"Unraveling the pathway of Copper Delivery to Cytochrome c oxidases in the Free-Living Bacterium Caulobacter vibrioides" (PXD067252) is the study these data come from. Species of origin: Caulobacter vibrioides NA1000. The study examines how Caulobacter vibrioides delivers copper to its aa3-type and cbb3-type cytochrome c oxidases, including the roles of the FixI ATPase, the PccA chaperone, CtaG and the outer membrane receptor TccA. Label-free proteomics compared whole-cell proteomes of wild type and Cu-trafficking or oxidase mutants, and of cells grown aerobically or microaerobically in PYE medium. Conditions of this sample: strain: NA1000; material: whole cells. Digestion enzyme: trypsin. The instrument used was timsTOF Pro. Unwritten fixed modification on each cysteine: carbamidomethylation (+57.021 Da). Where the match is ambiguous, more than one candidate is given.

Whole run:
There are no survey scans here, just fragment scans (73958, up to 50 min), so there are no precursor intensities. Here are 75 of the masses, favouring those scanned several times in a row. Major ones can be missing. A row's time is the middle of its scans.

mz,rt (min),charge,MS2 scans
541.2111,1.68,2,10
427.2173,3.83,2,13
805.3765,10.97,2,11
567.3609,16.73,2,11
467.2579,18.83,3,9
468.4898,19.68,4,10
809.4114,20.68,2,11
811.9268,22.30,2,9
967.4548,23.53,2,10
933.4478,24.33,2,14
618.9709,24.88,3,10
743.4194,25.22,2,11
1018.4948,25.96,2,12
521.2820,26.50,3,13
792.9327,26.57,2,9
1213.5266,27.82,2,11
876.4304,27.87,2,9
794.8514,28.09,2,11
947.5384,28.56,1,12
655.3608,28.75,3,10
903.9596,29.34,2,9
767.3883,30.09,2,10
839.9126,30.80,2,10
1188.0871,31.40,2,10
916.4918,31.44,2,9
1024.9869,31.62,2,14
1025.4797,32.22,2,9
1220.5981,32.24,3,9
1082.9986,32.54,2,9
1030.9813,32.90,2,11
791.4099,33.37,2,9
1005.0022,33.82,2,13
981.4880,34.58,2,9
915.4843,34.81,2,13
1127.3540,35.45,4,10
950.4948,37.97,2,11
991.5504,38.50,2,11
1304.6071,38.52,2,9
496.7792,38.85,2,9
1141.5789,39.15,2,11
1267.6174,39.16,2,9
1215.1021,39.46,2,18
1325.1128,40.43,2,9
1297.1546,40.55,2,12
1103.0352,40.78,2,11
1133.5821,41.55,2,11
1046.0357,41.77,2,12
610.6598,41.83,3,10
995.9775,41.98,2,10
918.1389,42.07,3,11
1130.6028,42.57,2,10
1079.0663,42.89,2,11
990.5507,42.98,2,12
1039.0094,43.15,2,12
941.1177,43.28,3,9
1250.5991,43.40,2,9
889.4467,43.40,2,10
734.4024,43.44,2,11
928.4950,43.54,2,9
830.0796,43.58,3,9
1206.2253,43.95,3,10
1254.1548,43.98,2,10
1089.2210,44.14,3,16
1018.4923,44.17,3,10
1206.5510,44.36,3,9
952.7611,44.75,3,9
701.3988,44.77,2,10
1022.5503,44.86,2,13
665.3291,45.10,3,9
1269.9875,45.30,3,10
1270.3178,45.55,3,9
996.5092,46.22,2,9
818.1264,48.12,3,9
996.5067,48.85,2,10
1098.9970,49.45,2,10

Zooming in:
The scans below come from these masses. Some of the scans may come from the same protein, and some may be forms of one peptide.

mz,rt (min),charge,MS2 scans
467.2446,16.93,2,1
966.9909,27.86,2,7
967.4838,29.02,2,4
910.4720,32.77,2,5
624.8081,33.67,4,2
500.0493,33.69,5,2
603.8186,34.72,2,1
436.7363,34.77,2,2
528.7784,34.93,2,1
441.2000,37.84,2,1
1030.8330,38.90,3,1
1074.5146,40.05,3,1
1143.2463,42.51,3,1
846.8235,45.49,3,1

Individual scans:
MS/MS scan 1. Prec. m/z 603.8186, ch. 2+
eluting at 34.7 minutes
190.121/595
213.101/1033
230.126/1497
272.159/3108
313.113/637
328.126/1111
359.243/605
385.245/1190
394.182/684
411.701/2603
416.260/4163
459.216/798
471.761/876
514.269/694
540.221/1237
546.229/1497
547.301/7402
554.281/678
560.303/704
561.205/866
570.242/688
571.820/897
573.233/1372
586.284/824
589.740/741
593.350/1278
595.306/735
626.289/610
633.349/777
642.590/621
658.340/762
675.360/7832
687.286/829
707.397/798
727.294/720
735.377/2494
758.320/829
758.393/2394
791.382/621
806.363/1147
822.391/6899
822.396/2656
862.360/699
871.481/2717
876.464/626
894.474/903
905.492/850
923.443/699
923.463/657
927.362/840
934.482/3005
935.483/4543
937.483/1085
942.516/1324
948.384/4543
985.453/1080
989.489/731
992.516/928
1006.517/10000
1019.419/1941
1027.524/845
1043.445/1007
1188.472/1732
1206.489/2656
Ranked matches:
* SLALM[+15.9949]QMGAIR, very high
Explained peaks:
190.121/595 (n/a)
213.101/1033 (n/a)
230.126/1497 (n/a)
272.159/3108 (b3)
313.113/637 (n/a)
328.126/1111 (n/a)
359.243/605 (y3)
385.245/1190 (b4)
394.182/684 (n/a)
411.701/2603 (y7++)
416.260/4163 (y4)
459.216/798 (n/a)
471.761/876 (n/a)
514.269/694 (b5-H2O)
540.221/1237 (n/a)
546.229/1497 (n/a)
547.301/7402 (y5)
554.281/678 (n/a)
560.303/704 (y10++)
561.205/866 (n/a)
570.242/688 (n/a)
571.820/897 (prec-CH4SO++)
573.233/1372 (n/a)
586.284/824 (n/a)
589.740/741 (n/a)
593.350/1278 (n/a)
595.306/735 (prec-NH3++)
626.289/610 (n/a)
633.349/777 (n/a)
642.590/621 (n/a)
658.340/762 (y6-NH3)
675.360/7832 (y6)
687.286/829 (n/a)
707.397/798 (n/a)
727.294/720 (n/a)
735.377/2494 (n/a)
758.320/829 (n/a)
758.393/2394 (y7-CH4SO)
791.382/621 (b7)
806.363/1147 (n/a)
822.391/6899 (n/a)
822.396/2656 (y7)
862.360/699 (n/a)
871.481/2717 (y8-CH4SO)
876.464/626 (n/a)
894.474/903 (n/a)
905.492/850 (n/a)
923.443/699 (n/a)
923.463/657 (n/a)
927.362/840 (n/a)
934.482/3005 (n/a)
935.483/4543 (y8)
937.483/1085 (n/a)
942.516/1324 (y9-CH4SO)
948.384/4543 (n/a)
985.453/1080 (n/a)
989.489/731 (y9-NH3)
992.516/928 (n/a)
1006.517/10000 (y9)
1019.419/1941 (n/a)
1027.524/845 (n/a)
1043.445/1007 (n/a)
1188.472/1732 (n/a)
1206.489/2656 (n/a)

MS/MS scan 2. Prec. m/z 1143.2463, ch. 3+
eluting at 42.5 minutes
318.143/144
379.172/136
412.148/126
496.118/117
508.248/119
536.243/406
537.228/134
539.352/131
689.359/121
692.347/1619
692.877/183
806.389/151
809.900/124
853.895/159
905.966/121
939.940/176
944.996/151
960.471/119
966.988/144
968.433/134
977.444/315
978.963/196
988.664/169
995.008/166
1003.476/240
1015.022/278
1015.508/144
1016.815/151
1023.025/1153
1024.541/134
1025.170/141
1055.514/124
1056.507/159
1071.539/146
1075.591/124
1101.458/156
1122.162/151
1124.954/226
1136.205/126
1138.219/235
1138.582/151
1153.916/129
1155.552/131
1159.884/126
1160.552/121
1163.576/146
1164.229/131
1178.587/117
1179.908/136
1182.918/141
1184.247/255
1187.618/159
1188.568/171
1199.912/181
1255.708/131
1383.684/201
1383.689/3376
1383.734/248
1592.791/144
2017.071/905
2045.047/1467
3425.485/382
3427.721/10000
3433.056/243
Ranked matches:
* SADYVKPSLILMGNEQQGLPPELAAACDVNVK, low
Explained peaks:
318.143/144 (n/a)
379.172/136 (n/a)
412.148/126 (n/a)
496.118/117 (n/a)
508.248/119 (n/a)
536.243/406 (b5)
537.228/134 (n/a)
539.352/131 (n/a)
689.359/121 (n/a)
692.347/1619 (y13++)
692.877/183 (n/a)
806.389/151 (n/a)
809.900/124 (b15++)
853.895/159 (n/a)
905.966/121 (n/a)
939.940/176 (n/a)
944.996/151 (n/a)
960.471/119 (n/a)
966.988/144 (n/a)
968.433/134 (n/a)
977.444/315 (n/a)
978.963/196 (n/a)
988.664/169 (n/a)
995.008/166 (n/a)
1003.476/240 (n/a)
1015.022/278 (n/a)
1015.508/144 (n/a)
1016.815/151 (n/a)
1023.025/1153 (b19++)
1024.541/134 (n/a)
1025.170/141 (n/a)
1055.514/124 (y20++)
1056.507/159 (n/a)
1071.539/146 (b20++)
1075.591/124 (n/a)
1101.458/156 (n/a)
1122.162/151 (n/a)
1124.954/226 (n/a)
1136.205/126 (n/a)
1138.219/235 (n/a)
1138.582/151 (n/a)
1153.916/129 (n/a)
1155.552/131 (n/a)
1159.884/126 (n/a)
1160.552/121 (n/a)
1163.576/146 (n/a)
1164.229/131 (n/a)
1178.587/117 (n/a)
1179.908/136 (n/a)
1182.918/141 (n/a)
1184.247/255 (n/a)
1187.618/159 (n/a)
1188.568/171 (n/a)
1199.912/181 (n/a)
1255.708/131 (n/a)
1383.684/201 (n/a)
1383.689/3376 (y13)
1383.734/248 (n/a)
1592.791/144 (n/a)
2017.071/905 (n/a)
2045.047/1467 (b19)
3425.485/382 (n/a)
3427.721/10000 (prec)
3433.056/243 (n/a)

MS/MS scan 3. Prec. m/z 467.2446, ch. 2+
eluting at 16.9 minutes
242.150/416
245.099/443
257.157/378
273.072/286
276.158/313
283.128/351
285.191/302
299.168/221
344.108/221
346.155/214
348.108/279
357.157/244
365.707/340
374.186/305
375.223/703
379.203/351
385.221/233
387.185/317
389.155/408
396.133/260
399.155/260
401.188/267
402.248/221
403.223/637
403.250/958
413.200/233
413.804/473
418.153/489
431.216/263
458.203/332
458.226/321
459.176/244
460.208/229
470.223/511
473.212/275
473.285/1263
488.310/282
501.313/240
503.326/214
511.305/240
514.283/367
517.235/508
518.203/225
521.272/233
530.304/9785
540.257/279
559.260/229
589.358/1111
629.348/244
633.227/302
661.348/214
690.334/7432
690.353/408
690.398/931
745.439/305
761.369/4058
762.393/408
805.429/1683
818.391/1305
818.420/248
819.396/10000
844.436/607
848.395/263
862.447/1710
Ranked matches:
* AGDTTIVEK, high
Explained peaks:
242.150/416 (n/a)
245.099/443 (n/a)
257.157/378 (n/a)
273.072/286 (n/a)
276.158/313 (y2)
283.128/351 (n/a)
285.191/302 (n/a)
299.168/221 (n/a)
344.108/221 (n/a)
346.155/214 (n/a)
348.108/279 (n/a)
357.157/244 (n/a)
365.707/340 (n/a)
374.186/305 (n/a)
375.223/703 (y3)
379.203/351 (n/a)
385.221/233 (n/a)
387.185/317 (n/a)
389.155/408 (n/a)
396.133/260 (n/a)
399.155/260 (n/a)
401.188/267 (n/a)
402.248/221 (n/a)
403.223/637 (y7++)
403.250/958 (n/a)
413.200/233 (n/a)
413.804/473 (n/a)
418.153/489 (n/a)
431.216/263 (n/a)
458.203/332 (n/a)
458.226/321 (n/a)
459.176/244 (n/a)
460.208/229 (n/a)
470.223/511 (n/a)
473.212/275 (n/a)
473.285/1263 (n/a)
488.310/282 (y4)
501.313/240 (n/a)
503.326/214 (n/a)
511.305/240 (n/a)
514.283/367 (n/a)
517.235/508 (n/a)
518.203/225 (n/a)
521.272/233 (n/a)
530.304/9785 (n/a)
540.257/279 (n/a)
559.260/229 (n/a)
589.358/1111 (y5)
629.348/244 (n/a)
633.227/302 (n/a)
661.348/214 (n/a)
690.334/7432 (n/a)
690.353/408 (n/a)
690.398/931 (y6)
745.439/305 (n/a)
761.369/4058 (n/a)
762.393/408 (n/a)
805.429/1683 (y7)
818.391/1305 (n/a)
818.420/248 (n/a)
819.396/10000 (n/a)
844.436/607 (y8-H2O)
848.395/263 (n/a)
862.447/1710 (y8)
Further peaks fit a co-eluting peptide: LGACGAQVR, charge 2, m/z 466.24; its peaks: b3 242.150, y3 402.248, y4 473.285, y5 530.304, y6 690.334, y7 761.369, y8 818.391

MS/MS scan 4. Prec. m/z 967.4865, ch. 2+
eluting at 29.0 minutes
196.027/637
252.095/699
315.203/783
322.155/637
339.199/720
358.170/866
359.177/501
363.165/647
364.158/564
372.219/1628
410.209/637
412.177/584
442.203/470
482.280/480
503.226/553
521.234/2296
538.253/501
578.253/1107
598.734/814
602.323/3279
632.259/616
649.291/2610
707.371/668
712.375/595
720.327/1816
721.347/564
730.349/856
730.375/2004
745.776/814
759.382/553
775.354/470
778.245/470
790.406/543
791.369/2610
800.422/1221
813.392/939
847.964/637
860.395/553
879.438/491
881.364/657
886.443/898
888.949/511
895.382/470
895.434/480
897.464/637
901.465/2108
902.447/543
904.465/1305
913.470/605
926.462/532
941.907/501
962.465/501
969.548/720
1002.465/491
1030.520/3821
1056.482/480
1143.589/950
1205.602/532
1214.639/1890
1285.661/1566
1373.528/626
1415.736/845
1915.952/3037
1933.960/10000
Ranked matches:
* ASQAYQAALQTAQTQ[+0.9840]GPAK, moderate
* ASQAYQAALQ[+0.9840]TAQTQGPAK, very low
* ASQAYQAALQTAQ[+0.9840]TQGPAK, very low
These differ only in where the modification sits.
Explained peaks for the first candidate:
196.027/637 (n/a)
252.095/699 (n/a)
315.203/783 (y3)
322.155/637 (n/a)
339.199/720 (n/a)
358.170/866 (b4)
359.177/501 (n/a)
363.165/647 (int(QAY))
364.158/564 (n/a)
372.219/1628 (y4)
410.209/637 (n/a)
412.177/584 (n/a)
442.203/470 (n/a)
482.280/480 (n/a)
503.226/553 (b5-H2O)
521.234/2296 (b5)
538.253/501 (n/a)
578.253/1107 (n/a)
598.734/814 (n/a)
602.323/3279 (y6)
632.259/616 (b6-NH3)
649.291/2610 (b6)
707.371/668 (y14++)
712.375/595 (y7-H2O)
720.327/1816 (b7)
721.347/564 (n/a)
730.349/856 (n/a)
730.375/2004 (y7)
745.776/814 (n/a)
759.382/553 (n/a)
775.354/470 (n/a)
778.245/470 (n/a)
790.406/543 (n/a)
791.369/2610 (b8)
800.422/1221 (n/a)
813.392/939 (n/a)
847.964/637 (n/a)
860.395/553 (n/a)
879.438/491 (y17-H2O++)
881.364/657 (n/a)
886.443/898 (b9-H2O)
888.949/511 (n/a)
895.382/470 (n/a)
895.434/480 (n/a)
897.464/637 (n/a)
901.465/2108 (n/a)
902.447/543 (y9)
904.465/1305 (b9)
913.470/605 (n/a)
926.462/532 (n/a)
941.907/501 (n/a)
962.465/501 (n/a)
969.548/720 (n/a)
1002.465/491 (n/a)
1030.520/3821 (y10)
1056.482/480 (n/a)
1143.589/950 (y11)
1205.602/532 (n/a)
1214.639/1890 (y12)
1285.661/1566 (y13)
1373.528/626 (n/a)
1415.736/845 (n/a)
1915.952/3037 (n/a)
1933.960/10000 (prec)

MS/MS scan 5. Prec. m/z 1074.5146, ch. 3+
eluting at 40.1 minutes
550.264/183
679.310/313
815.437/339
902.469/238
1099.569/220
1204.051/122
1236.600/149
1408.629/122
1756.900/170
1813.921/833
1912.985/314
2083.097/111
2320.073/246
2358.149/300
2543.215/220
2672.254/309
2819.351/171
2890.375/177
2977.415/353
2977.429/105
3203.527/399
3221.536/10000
Ranked matches:
* MISAFEANCDGLVGPTHSYVGLSPGNLASTR, high
Explained peaks:
550.264/183 (b5)
679.310/313 (b6)
815.437/339 (y8)
902.469/238 (y9)
1099.569/220 (y22++)
1204.051/122 (b23++)
1236.600/149 (y24++)
1408.629/122 (b13)
1756.900/170 (y17)
1813.921/833 (y18)
1912.985/314 (y19)
2083.097/111 (y21)
2320.073/246 (b22)
2358.149/300 (y23)
2543.215/220 (y25)
2672.254/309 (y26)
2819.351/171 (y27)
2890.375/177 (y28)
2977.415/353 (y29)
2977.429/105 (n/a)
3203.527/399 (n/a)
3221.536/10000 (prec)

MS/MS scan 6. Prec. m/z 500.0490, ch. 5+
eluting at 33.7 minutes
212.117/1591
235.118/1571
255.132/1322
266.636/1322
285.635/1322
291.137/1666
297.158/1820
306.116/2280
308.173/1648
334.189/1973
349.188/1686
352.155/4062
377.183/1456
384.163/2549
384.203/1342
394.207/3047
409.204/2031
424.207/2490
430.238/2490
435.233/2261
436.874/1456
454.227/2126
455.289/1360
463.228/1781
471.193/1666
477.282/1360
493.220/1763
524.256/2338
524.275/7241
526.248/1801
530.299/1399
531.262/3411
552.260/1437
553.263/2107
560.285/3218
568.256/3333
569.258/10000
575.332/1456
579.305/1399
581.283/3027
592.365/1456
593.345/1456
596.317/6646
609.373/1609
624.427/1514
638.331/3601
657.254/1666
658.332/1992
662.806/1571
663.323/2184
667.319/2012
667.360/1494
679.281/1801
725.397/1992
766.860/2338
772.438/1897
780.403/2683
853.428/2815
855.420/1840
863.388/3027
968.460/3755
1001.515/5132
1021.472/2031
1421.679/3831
Ranked matches:
* FAVHDPLPAQPHFADEGAANHVR, high
Explained peaks:
212.117/1591 (n/a)
235.118/1571 (n/a)
255.132/1322 (n/a)
266.636/1322 (n/a)
285.635/1322 (b5++)
291.137/1666 (n/a)
297.158/1820 (n/a)
306.116/2280 (n/a)
308.173/1648 (n/a)
334.189/1973 (y6++)
349.188/1686 (n/a)
352.155/4062 (n/a)
377.183/1456 (n/a)
384.163/2549 (n/a)
384.203/1342 (n/a)
394.207/3047 (n/a)
409.204/2031 (n/a)
424.207/2490 (n/a)
430.238/2490 (n/a)
435.233/2261 (n/a)
436.874/1456 (n/a)
454.227/2126 (n/a)
455.289/1360 (n/a)
463.228/1781 (n/a)
471.193/1666 (n/a)
477.282/1360 (n/a)
493.220/1763 (n/a)
524.256/2338 (n/a)
524.275/7241 (n/a)
526.248/1801 (n/a)
530.299/1399 (n/a)
531.262/3411 (n/a)
552.260/1437 (b5-H2O)
553.263/2107 (n/a)
560.285/3218 (n/a)
568.256/3333 (n/a)
569.258/10000 (n/a)
575.332/1456 (n/a)
579.305/1399 (y5-NH3)
581.283/3027 (n/a)
592.365/1456 (n/a)
593.345/1456 (n/a)
596.317/6646 (y5)
609.373/1609 (n/a)
624.427/1514 (n/a)
638.331/3601 (n/a)
657.254/1666 (n/a)
658.332/1992 (n/a)
662.806/1571 (n/a)
663.323/2184 (n/a)
667.319/2012 (b6)
667.360/1494 (y6)
679.281/1801 (n/a)
725.397/1992 (n/a)
766.860/2338 (n/a)
772.438/1897 (n/a)
780.403/2683 (b7)
853.428/2815 (y8)
855.420/1840 (n/a)
863.388/3027 (n/a)
968.460/3755 (y9)
1001.515/5132 (n/a)
1021.472/2031 (y10-H2O)
1421.679/3831 (n/a)

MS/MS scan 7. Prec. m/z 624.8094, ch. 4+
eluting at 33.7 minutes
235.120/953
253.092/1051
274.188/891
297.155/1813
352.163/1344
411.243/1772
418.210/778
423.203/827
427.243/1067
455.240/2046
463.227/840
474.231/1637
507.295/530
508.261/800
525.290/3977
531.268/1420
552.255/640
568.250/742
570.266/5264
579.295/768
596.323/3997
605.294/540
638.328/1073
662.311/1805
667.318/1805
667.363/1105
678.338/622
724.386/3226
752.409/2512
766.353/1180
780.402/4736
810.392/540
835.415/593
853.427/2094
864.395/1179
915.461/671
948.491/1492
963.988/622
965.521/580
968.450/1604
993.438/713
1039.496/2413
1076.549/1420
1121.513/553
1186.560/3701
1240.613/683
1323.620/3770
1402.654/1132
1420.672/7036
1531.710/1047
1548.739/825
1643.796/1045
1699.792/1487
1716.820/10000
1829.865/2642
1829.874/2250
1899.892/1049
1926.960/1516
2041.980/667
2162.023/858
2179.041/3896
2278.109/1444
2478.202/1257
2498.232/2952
Same neutral mass as scan 6, in a different charge state and at about the same time. Recurring here: scan 6's b6, b7, y5, y6, y8 and y9.
Ranked matches:
* FAVHDPLPAQPHFADEGAANHVR, very high
Explained peaks:
235.120/953 (int(PH))
253.092/1051 (int(HD))
274.188/891 (y2)
297.155/1813 (int(PAQ))
352.163/1344 (int(VHD))
411.243/1772 (y3)
418.210/778 (y8-H2O++)
423.203/827 (n/a)
427.243/1067 (a4)
455.240/2046 (b4)
463.227/840 (int(HDPL))
474.231/1637 (y13+++)
507.295/530 (int(PLPAQ))
508.261/800 (y4-NH3)
525.290/3977 (y4)
531.268/1420 (int(PAQPH))
552.255/640 (b5-H2O)
568.250/742 (int(PHFAD))
570.266/5264 (b5)
579.295/768 (y5-NH3)
596.323/3997 (y5)
605.294/540 (n/a)
638.328/1073 (n/a)
662.311/1805 (y12++)
667.318/1805 (b6)
667.363/1105 (y6)
678.338/622 (int(PAQPHF))
724.386/3226 (y7)
752.409/2512 (a7)
766.353/1180 (y14-NH3++)
780.402/4736 (b7)
810.392/540 (y15++)
835.415/593 (y8-H2O)
853.427/2094 (y8)
864.395/1179 (n/a)
915.461/671 (y17++)
948.491/1492 (b9)
963.988/622 (y18++)
965.521/580 (n/a)
968.450/1604 (y9)
993.438/713 (n/a)
1039.496/2413 (y10)
1076.549/1420 (b10)
1121.513/553 (n/a)
1186.560/3701 (y11)
1240.613/683 (n/a)
1323.620/3770 (y12)
1402.654/1132 (y13-H2O)
1420.672/7036 (y13)
1531.710/1047 (y14-NH3)
1548.739/825 (y14)
1643.796/1045 (b15)
1699.792/1487 (y16-NH3)
1716.820/10000 (y16)
1829.865/2642 (b17)
1829.874/2250 (n/a)
1899.892/1049 (n/a)
1926.960/1516 (y18)
2041.980/667 (y19)
2162.023/858 (y20-NH3)
2179.041/3896 (y20)
2278.109/1444 (y21)
2478.202/1257 (n/a)
2498.232/2952 (n/a)

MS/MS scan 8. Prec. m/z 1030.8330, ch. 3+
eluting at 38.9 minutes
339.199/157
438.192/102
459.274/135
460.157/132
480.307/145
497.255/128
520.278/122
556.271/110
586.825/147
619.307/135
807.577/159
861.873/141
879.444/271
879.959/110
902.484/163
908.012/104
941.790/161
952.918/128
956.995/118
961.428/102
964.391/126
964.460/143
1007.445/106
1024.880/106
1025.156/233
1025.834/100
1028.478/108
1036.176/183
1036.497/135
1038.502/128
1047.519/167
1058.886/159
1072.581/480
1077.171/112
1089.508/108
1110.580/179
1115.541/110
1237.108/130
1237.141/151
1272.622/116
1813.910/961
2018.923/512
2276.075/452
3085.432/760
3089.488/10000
Ranked matches:
* ISAFEANCDGLVGPTHSYVGLSPGNLASTR, low
Explained peaks:
339.199/157 (n/a)
438.192/102 (n/a)
459.274/135 (n/a)
460.157/132 (n/a)
480.307/145 (n/a)
497.255/128 (n/a)
520.278/122 (n/a)
556.271/110 (n/a)
586.825/147 (n/a)
619.307/135 (b6)
807.577/159 (n/a)
861.873/141 (n/a)
879.444/271 (n/a)
879.959/110 (n/a)
902.484/163 (y9)
908.012/104 (n/a)
941.790/161 (n/a)
952.918/128 (n/a)
956.995/118 (y19++)
961.428/102 (n/a)
964.391/126 (n/a)
964.460/143 (n/a)
1007.445/106 (n/a)
1024.880/106 (n/a)
1025.156/233 (prec-NH3+++)
1025.834/100 (n/a)
1028.478/108 (n/a)
1036.176/183 (n/a)
1036.497/135 (n/a)
1038.502/128 (n/a)
1047.519/167 (n/a)
1058.886/159 (n/a)
1072.581/480 (y11)
1077.171/112 (n/a)
1089.508/108 (n/a)
1110.580/179 (n/a)
1115.541/110 (n/a)
1237.108/130 (n/a)
1237.141/151 (n/a)
1272.622/116 (n/a)
1813.910/961 (y18)
2018.923/512 (b19)
2276.075/452 (b22)
3085.432/760 (n/a)
3089.488/10000 (n/a)

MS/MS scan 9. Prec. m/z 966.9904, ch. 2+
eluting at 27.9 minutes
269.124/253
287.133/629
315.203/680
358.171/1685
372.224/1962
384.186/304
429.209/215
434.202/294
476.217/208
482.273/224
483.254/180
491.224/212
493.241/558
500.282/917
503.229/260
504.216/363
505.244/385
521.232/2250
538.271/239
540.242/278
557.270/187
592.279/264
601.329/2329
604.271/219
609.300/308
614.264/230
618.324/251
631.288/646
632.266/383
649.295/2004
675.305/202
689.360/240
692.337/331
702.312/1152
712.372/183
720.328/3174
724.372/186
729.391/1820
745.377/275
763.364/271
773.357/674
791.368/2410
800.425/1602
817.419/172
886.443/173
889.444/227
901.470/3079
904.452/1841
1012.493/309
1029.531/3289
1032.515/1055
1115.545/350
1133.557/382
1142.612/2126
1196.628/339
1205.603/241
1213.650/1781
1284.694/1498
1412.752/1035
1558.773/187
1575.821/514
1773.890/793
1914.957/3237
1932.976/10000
Ranked matches:
* ASQAYQAALQTAQTQGPAK, very high
Explained peaks:
269.124/253 (b3-H2O)
287.133/629 (b3)
315.203/680 (y3)
358.171/1685 (b4)
372.224/1962 (y4)
384.186/304 (int(TQGP))
429.209/215 (int(QTAQ))
434.202/294 (int(AYQA))
476.217/208 (n/a)
482.273/224 (n/a)
483.254/180 (y5-NH3)
491.224/212 (int(QAYQ))
493.241/558 (a5)
500.282/917 (y5)
503.229/260 (b5-H2O)
504.216/363 (b5-NH3)
505.244/385 (n/a)
521.232/2250 (b5)
538.271/239 (n/a)
540.242/278 (n/a)
557.270/187 (n/a)
592.279/264 (n/a)
601.329/2329 (y6)
604.271/219 (n/a)
609.300/308 (n/a)
614.264/230 (n/a)
618.324/251 (n/a)
631.288/646 (b6-H2O)
632.266/383 (b6-NH3)
649.295/2004 (b6)
675.305/202 (n/a)
689.360/240 (n/a)
692.337/331 (a7)
702.312/1152 (b7-H2O)
712.372/183 (n/a)
720.328/3174 (b7)
724.372/186 (n/a)
729.391/1820 (y7)
745.377/275 (n/a)
763.364/271 (n/a)
773.357/674 (b8-H2O)
791.368/2410 (b8)
800.425/1602 (y8)
817.419/172 (n/a)
886.443/173 (b9-H2O)
889.444/227 (n/a)
901.470/3079 (y9)
904.452/1841 (b9)
1012.493/309 (y10-NH3)
1029.531/3289 (y10)
1032.515/1055 (b10)
1115.545/350 (b11-H2O)
1133.557/382 (b11)
1142.612/2126 (y11)
1196.628/339 (y12-NH3)
1205.603/241 (n/a)
1213.650/1781 (y12)
1284.694/1498 (y13)
1412.752/1035 (y14)
1558.773/187 (y15-NH3)
1575.821/514 (y15)
1773.890/793 (n/a)
1914.957/3237 (n/a)
1932.976/10000 (prec)

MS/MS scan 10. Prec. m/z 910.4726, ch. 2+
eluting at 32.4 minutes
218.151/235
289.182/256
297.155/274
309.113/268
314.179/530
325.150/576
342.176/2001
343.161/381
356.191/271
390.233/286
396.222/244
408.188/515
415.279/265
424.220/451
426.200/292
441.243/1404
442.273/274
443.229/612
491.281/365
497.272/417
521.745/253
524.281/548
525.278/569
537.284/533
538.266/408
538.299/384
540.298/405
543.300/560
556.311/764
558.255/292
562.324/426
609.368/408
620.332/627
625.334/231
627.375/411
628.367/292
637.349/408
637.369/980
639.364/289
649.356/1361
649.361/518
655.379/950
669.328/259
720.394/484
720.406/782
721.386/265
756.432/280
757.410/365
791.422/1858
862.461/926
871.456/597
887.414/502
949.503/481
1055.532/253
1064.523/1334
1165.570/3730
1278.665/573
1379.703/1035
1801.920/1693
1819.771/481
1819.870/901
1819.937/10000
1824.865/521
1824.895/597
Ranked matches: none found

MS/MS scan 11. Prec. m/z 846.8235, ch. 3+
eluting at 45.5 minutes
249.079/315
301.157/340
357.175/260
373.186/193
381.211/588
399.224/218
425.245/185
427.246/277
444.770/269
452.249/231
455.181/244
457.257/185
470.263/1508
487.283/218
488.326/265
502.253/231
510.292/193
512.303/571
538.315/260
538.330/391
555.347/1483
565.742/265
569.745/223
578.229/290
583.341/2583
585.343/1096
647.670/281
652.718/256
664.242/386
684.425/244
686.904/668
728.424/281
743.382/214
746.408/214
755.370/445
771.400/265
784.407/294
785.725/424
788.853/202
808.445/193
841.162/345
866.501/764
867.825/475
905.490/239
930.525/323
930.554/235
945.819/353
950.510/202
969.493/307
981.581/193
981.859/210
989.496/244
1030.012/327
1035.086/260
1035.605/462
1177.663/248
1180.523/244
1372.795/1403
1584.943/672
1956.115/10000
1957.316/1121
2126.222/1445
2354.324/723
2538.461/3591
Ranked matches:
* LADLGLPQFVLPPHERPAVSLLR, high
Explained peaks:
249.079/315 (n/a)
301.157/340 (n/a)
357.175/260 (int(ADLG))
373.186/193 (int(PQF))
381.211/588 (n/a)
399.224/218 (int(DLGL))
425.245/185 (n/a)
427.246/277 (n/a)
444.770/269 (n/a)
452.249/231 (b5-H2O)
455.181/244 (n/a)
457.257/185 (n/a)
470.263/1508 (b5)
487.283/218 (n/a)
488.326/265 (y4)
502.253/231 (n/a)
510.292/193 (n/a)
512.303/571 (y9-NH3++)
538.315/260 (n/a)
538.330/391 (n/a)
555.347/1483 (a6)
565.742/265 (n/a)
569.745/223 (n/a)
578.229/290 (n/a)
583.341/2583 (b6)
585.343/1096 (n/a)
647.670/281 (n/a)
652.718/256 (n/a)
664.242/386 (n/a)
684.425/244 (n/a)
686.904/668 (n/a)
728.424/281 (n/a)
743.382/214 (n/a)
746.408/214 (n/a)
755.370/445 (n/a)
771.400/265 (n/a)
784.407/294 (n/a)
785.725/424 (n/a)
788.853/202 (n/a)
808.445/193 (b8)
841.162/345 (prec-NH3+++)
866.501/764 (n/a)
867.825/475 (n/a)
905.490/239 (n/a)
930.525/323 (n/a)
930.554/235 (n/a)
945.819/353 (n/a)
950.510/202 (n/a)
969.493/307 (n/a)
981.581/193 (n/a)
981.859/210 (n/a)
989.496/244 (n/a)
1030.012/327 (n/a)
1035.086/260 (y18++)
1035.605/462 (n/a)
1177.663/248 (y10)
1180.523/244 (n/a)
1372.795/1403 (n/a)
1584.943/672 (n/a)
1956.115/10000 (y17)
1957.316/1121 (n/a)
2126.222/1445 (y19)
2354.324/723 (y21)
2538.461/3591 (n/a)

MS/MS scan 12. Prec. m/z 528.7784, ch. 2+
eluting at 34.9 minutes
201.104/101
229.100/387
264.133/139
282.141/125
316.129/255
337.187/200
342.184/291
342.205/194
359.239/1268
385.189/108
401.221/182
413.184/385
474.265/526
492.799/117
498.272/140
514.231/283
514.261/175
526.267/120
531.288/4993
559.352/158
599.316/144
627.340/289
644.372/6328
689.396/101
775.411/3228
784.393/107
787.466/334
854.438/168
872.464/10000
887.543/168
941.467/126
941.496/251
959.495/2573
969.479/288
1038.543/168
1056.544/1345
Ranked matches:
* PSPMIGDLAR, very high
Explained peaks:
201.104/101 (int(PM-CO))
229.100/387 (int(PM))
264.133/139 (b3-H2O)
282.141/125 (b3)
316.129/255 (int(SPM))
337.187/200 (n/a)
342.184/291 (int(PMI))
342.205/194 (n/a)
359.239/1268 (y3)
385.189/108 (a4)
401.221/182 (n/a)
413.184/385 (b4)
474.265/526 (y4)
492.799/117 (n/a)
498.272/140 (a5)
514.231/283 (int(PMIGD))
514.261/175 (y5-NH3)
526.267/120 (b5)
531.288/4993 (y5)
559.352/158 (n/a)
599.316/144 (n/a)
627.340/289 (y6-NH3)
644.372/6328 (y6)
689.396/101 (n/a)
775.411/3228 (y7)
784.393/107 (n/a)
787.466/334 (n/a)
854.438/168 (n/a)
872.464/10000 (y8)
887.543/168 (n/a)
941.467/126 (n/a)
941.496/251 (n/a)
959.495/2573 (y9)
969.479/288 (n/a)
1038.543/168 (n/a)
1056.544/1345 (prec)

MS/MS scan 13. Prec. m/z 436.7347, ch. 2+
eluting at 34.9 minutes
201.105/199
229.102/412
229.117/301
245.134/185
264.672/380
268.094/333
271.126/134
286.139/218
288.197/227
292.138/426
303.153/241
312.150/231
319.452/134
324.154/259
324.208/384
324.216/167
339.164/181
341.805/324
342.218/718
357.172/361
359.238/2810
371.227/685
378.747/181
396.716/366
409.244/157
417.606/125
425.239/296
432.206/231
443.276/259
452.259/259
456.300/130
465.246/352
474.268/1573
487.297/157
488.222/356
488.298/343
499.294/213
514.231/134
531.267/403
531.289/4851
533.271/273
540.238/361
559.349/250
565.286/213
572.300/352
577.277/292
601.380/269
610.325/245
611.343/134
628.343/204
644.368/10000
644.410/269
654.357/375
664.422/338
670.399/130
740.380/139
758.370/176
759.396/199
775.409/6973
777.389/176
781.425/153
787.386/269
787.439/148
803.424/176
Compared with scan 12, the neutral mass is about 184.09 Da lighter. Recurring here: scan 12's y3, y4, y5, y6 and y7. Shifted by that mass: that scan's b4 to 229.102 (b2 here).
Ranked matches:
* PMIGDLAR, very high
Explained peaks:
201.105/199 (a2)
229.102/412 (b2)
229.117/301 (int(DL))
245.134/185 (n/a)
264.672/380 (n/a)
268.094/333 (n/a)
271.126/134 (n/a)
286.139/218 (int(IGD))
288.197/227 (n/a)
292.138/426 (n/a)
303.153/241 (n/a)
312.150/231 (n/a)
319.452/134 (n/a)
324.154/259 (n/a)
324.208/384 (n/a)
324.216/167 (n/a)
339.164/181 (n/a)
341.805/324 (n/a)
342.218/718 (y3-NH3)
357.172/361 (n/a)
359.238/2810 (y3)
371.227/685 (n/a)
378.747/181 (n/a)
396.716/366 (n/a)
409.244/157 (n/a)
417.606/125 (n/a)
425.239/296 (n/a)
432.206/231 (n/a)
443.276/259 (n/a)
452.259/259 (n/a)
456.300/130 (n/a)
465.246/352 (n/a)
474.268/1573 (y4)
487.297/157 (n/a)
488.222/356 (n/a)
488.298/343 (n/a)
499.294/213 (n/a)
514.231/134 (b5)
531.267/403 (n/a)
531.289/4851 (y5)
533.271/273 (n/a)
540.238/361 (n/a)
559.349/250 (n/a)
565.286/213 (n/a)
572.300/352 (n/a)
577.277/292 (n/a)
601.380/269 (n/a)
610.325/245 (n/a)
611.343/134 (n/a)
628.343/204 (n/a)
644.368/10000 (y6)
644.410/269 (n/a)
654.357/375 (n/a)
664.422/338 (n/a)
670.399/130 (n/a)
740.380/139 (n/a)
758.370/176 (n/a)
759.396/199 (n/a)
775.409/6973 (y7)
777.389/176 (n/a)
781.425/153 (n/a)
787.386/269 (n/a)
787.439/148 (n/a)
803.424/176 (n/a)

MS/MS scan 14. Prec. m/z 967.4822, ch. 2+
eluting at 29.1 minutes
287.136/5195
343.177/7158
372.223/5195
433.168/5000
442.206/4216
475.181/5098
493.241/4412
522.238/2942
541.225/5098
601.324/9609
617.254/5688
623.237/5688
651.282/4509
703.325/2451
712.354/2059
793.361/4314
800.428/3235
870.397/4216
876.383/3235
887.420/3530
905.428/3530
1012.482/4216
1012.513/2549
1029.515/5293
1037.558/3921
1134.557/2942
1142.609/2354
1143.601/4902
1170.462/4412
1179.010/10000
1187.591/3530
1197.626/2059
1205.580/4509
Against scan 9, this peptide measures about 0.98 Da heavier. The peaks in common include that scan's b3, y4, y6, y8, y10 and y11. Shifted by that mass: that scan's b9 to 905.428, b11 to 1134.557.
Ranked matches:
* ASQAYQ[+0.9840]AALQTAQTQGPAK, moderate
* ASQ[+0.9840]AYQAALQTAQTQGPAK, very low
These differ only in where the modification sits.
Explained peaks for the first candidate:
287.136/5195 (b3)
343.177/7158 (n/a)
372.223/5195 (y4)
433.168/5000 (n/a)
442.206/4216 (n/a)
475.181/5098 (n/a)
493.241/4412 (n/a)
522.238/2942 (n/a)
541.225/5098 (n/a)
601.324/9609 (y6)
617.254/5688 (n/a)
623.237/5688 (n/a)
651.282/4509 (n/a)
703.325/2451 (n/a)
712.354/2059 (y7-NH3)
793.361/4314 (n/a)
800.428/3235 (y8)
870.397/4216 (n/a)
876.383/3235 (n/a)
887.420/3530 (b9-H2O)
905.428/3530 (b9)
1012.482/4216 (n/a)
1012.513/2549 (y10-NH3)
1029.515/5293 (y10)
1037.558/3921 (n/a)
1134.557/2942 (b11)
1142.609/2354 (y11)
1143.601/4902 (n/a)
1170.462/4412 (n/a)
1179.010/10000 (n/a)
1187.591/3530 (b12-H2O)
1197.626/2059 (n/a)
1205.580/4509 (b12)

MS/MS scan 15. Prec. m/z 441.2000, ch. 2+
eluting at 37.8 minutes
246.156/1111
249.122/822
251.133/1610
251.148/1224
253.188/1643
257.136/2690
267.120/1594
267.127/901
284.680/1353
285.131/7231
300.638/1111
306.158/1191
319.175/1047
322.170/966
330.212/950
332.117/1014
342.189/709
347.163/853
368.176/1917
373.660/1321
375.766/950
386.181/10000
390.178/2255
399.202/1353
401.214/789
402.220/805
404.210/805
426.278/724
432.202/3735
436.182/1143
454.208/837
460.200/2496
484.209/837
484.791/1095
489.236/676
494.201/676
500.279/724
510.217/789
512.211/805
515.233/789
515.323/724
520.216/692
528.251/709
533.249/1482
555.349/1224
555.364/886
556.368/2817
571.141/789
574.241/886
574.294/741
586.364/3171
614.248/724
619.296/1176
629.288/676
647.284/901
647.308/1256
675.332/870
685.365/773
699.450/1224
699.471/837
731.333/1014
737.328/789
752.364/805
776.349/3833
Ranked matches:
* TFHFWGS, low
Explained peaks:
246.156/1111 (n/a)
249.122/822 (b2)
251.133/1610 (n/a)
251.148/1224 (n/a)
253.188/1643 (n/a)
257.136/2690 (n/a)
267.120/1594 (n/a)
267.127/901 (b4++)
284.680/1353 (n/a)
285.131/7231 (n/a)
300.638/1111 (n/a)
306.158/1191 (n/a)
319.175/1047 (n/a)
322.170/966 (n/a)
330.212/950 (n/a)
332.117/1014 (n/a)
342.189/709 (n/a)
347.163/853 (n/a)
368.176/1917 (n/a)
373.660/1321 (n/a)
375.766/950 (n/a)
386.181/10000 (b3)
390.178/2255 (n/a)
399.202/1353 (n/a)
401.214/789 (n/a)
402.220/805 (n/a)
404.210/805 (n/a)
426.278/724 (n/a)
432.202/3735 (int(FHF))
436.182/1143 (n/a)
454.208/837 (n/a)
460.200/2496 (n/a)
484.209/837 (n/a)
484.791/1095 (n/a)
489.236/676 (n/a)
494.201/676 (n/a)
500.279/724 (n/a)
510.217/789 (n/a)
512.211/805 (n/a)
515.233/789 (b4-H2O)
515.323/724 (n/a)
520.216/692 (n/a)
528.251/709 (n/a)
533.249/1482 (b4)
555.349/1224 (n/a)
555.364/886 (n/a)
556.368/2817 (n/a)
571.141/789 (n/a)
574.241/886 (n/a)
574.294/741 (n/a)
586.364/3171 (n/a)
614.248/724 (n/a)
619.296/1176 (n/a)
629.288/676 (n/a)
647.284/901 (n/a)
647.308/1256 (n/a)
675.332/870 (n/a)
685.365/773 (n/a)
699.450/1224 (n/a)
699.471/837 (n/a)
731.333/1014 (n/a)
737.328/789 (n/a)
752.364/805 (n/a)
776.349/3833 (b6)

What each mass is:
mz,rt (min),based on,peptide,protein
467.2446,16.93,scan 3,AGDTTIVEK,M50-like Site-2 protease (A0A0H3CBQ8)
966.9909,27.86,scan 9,ASQAYQAALQTAQTQGPAK,Conserved hypothetical membrane protein (A0A0H3C8N5)
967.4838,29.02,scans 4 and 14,ASQAYQAALQTAQTQ[+0.9840]GPAK (site uncertain),Conserved hypothetical membrane protein (A0A0H3C8N5)
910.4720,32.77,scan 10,unknown,-
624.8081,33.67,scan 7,FAVHDPLPAQPHFADEGAANHVR,astB2
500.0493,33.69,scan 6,FAVHDPLPAQPHFADEGAANHVR,astB2
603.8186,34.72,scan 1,SLALM[+15.9949]QMGAIR,Conserved hypothetical membrane protein (A0A0H3C8N5)
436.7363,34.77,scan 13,PMIGDLAR,Conserved hypothetical membrane protein (A0A0H3C8N5)
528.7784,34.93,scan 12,PSPMIGDLAR,Conserved hypothetical membrane protein (A0A0H3C8N5)
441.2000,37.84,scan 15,TFHFWGS (uncertain),"M50-like Site-2 protease (A0A0H3CBQ8), if the peptide is right"
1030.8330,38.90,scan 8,ISAFEANCDGLVGPTHSYVGLSPGNLASTR (uncertain),"astB2, if the peptide is right"
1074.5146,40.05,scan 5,MISAFEANCDGLVGPTHSYVGLSPGNLASTR,astB2
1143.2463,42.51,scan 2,SADYVKPSLILMGNEQQGLPPELAAACDVNVK (uncertain),"23S rRNA methyltransferase (A0A0H3C6W2), if the peptide is right"
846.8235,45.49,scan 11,LADLGLPQFVLPPHERPAVSLLR,astB2

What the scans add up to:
- Scans 1, 4, 9, 12 and 13: 4 peptides of Conserved hypothetical membrane protein (CCNA_01724, A0A0H3C8N5). These scans cover residues 56-74, 92-102 and 123-132 of its 250 residues. Scan 14 may belong here too.
- Scans 5, 6, 7 and 11: 3 peptides of N-succinylarginine dihydrolase 2 (astB2, Q9A7W1). These scans cover residues 1-31, 53-75 and 160-182 of its 446 residues. Scan 8 may belong here too.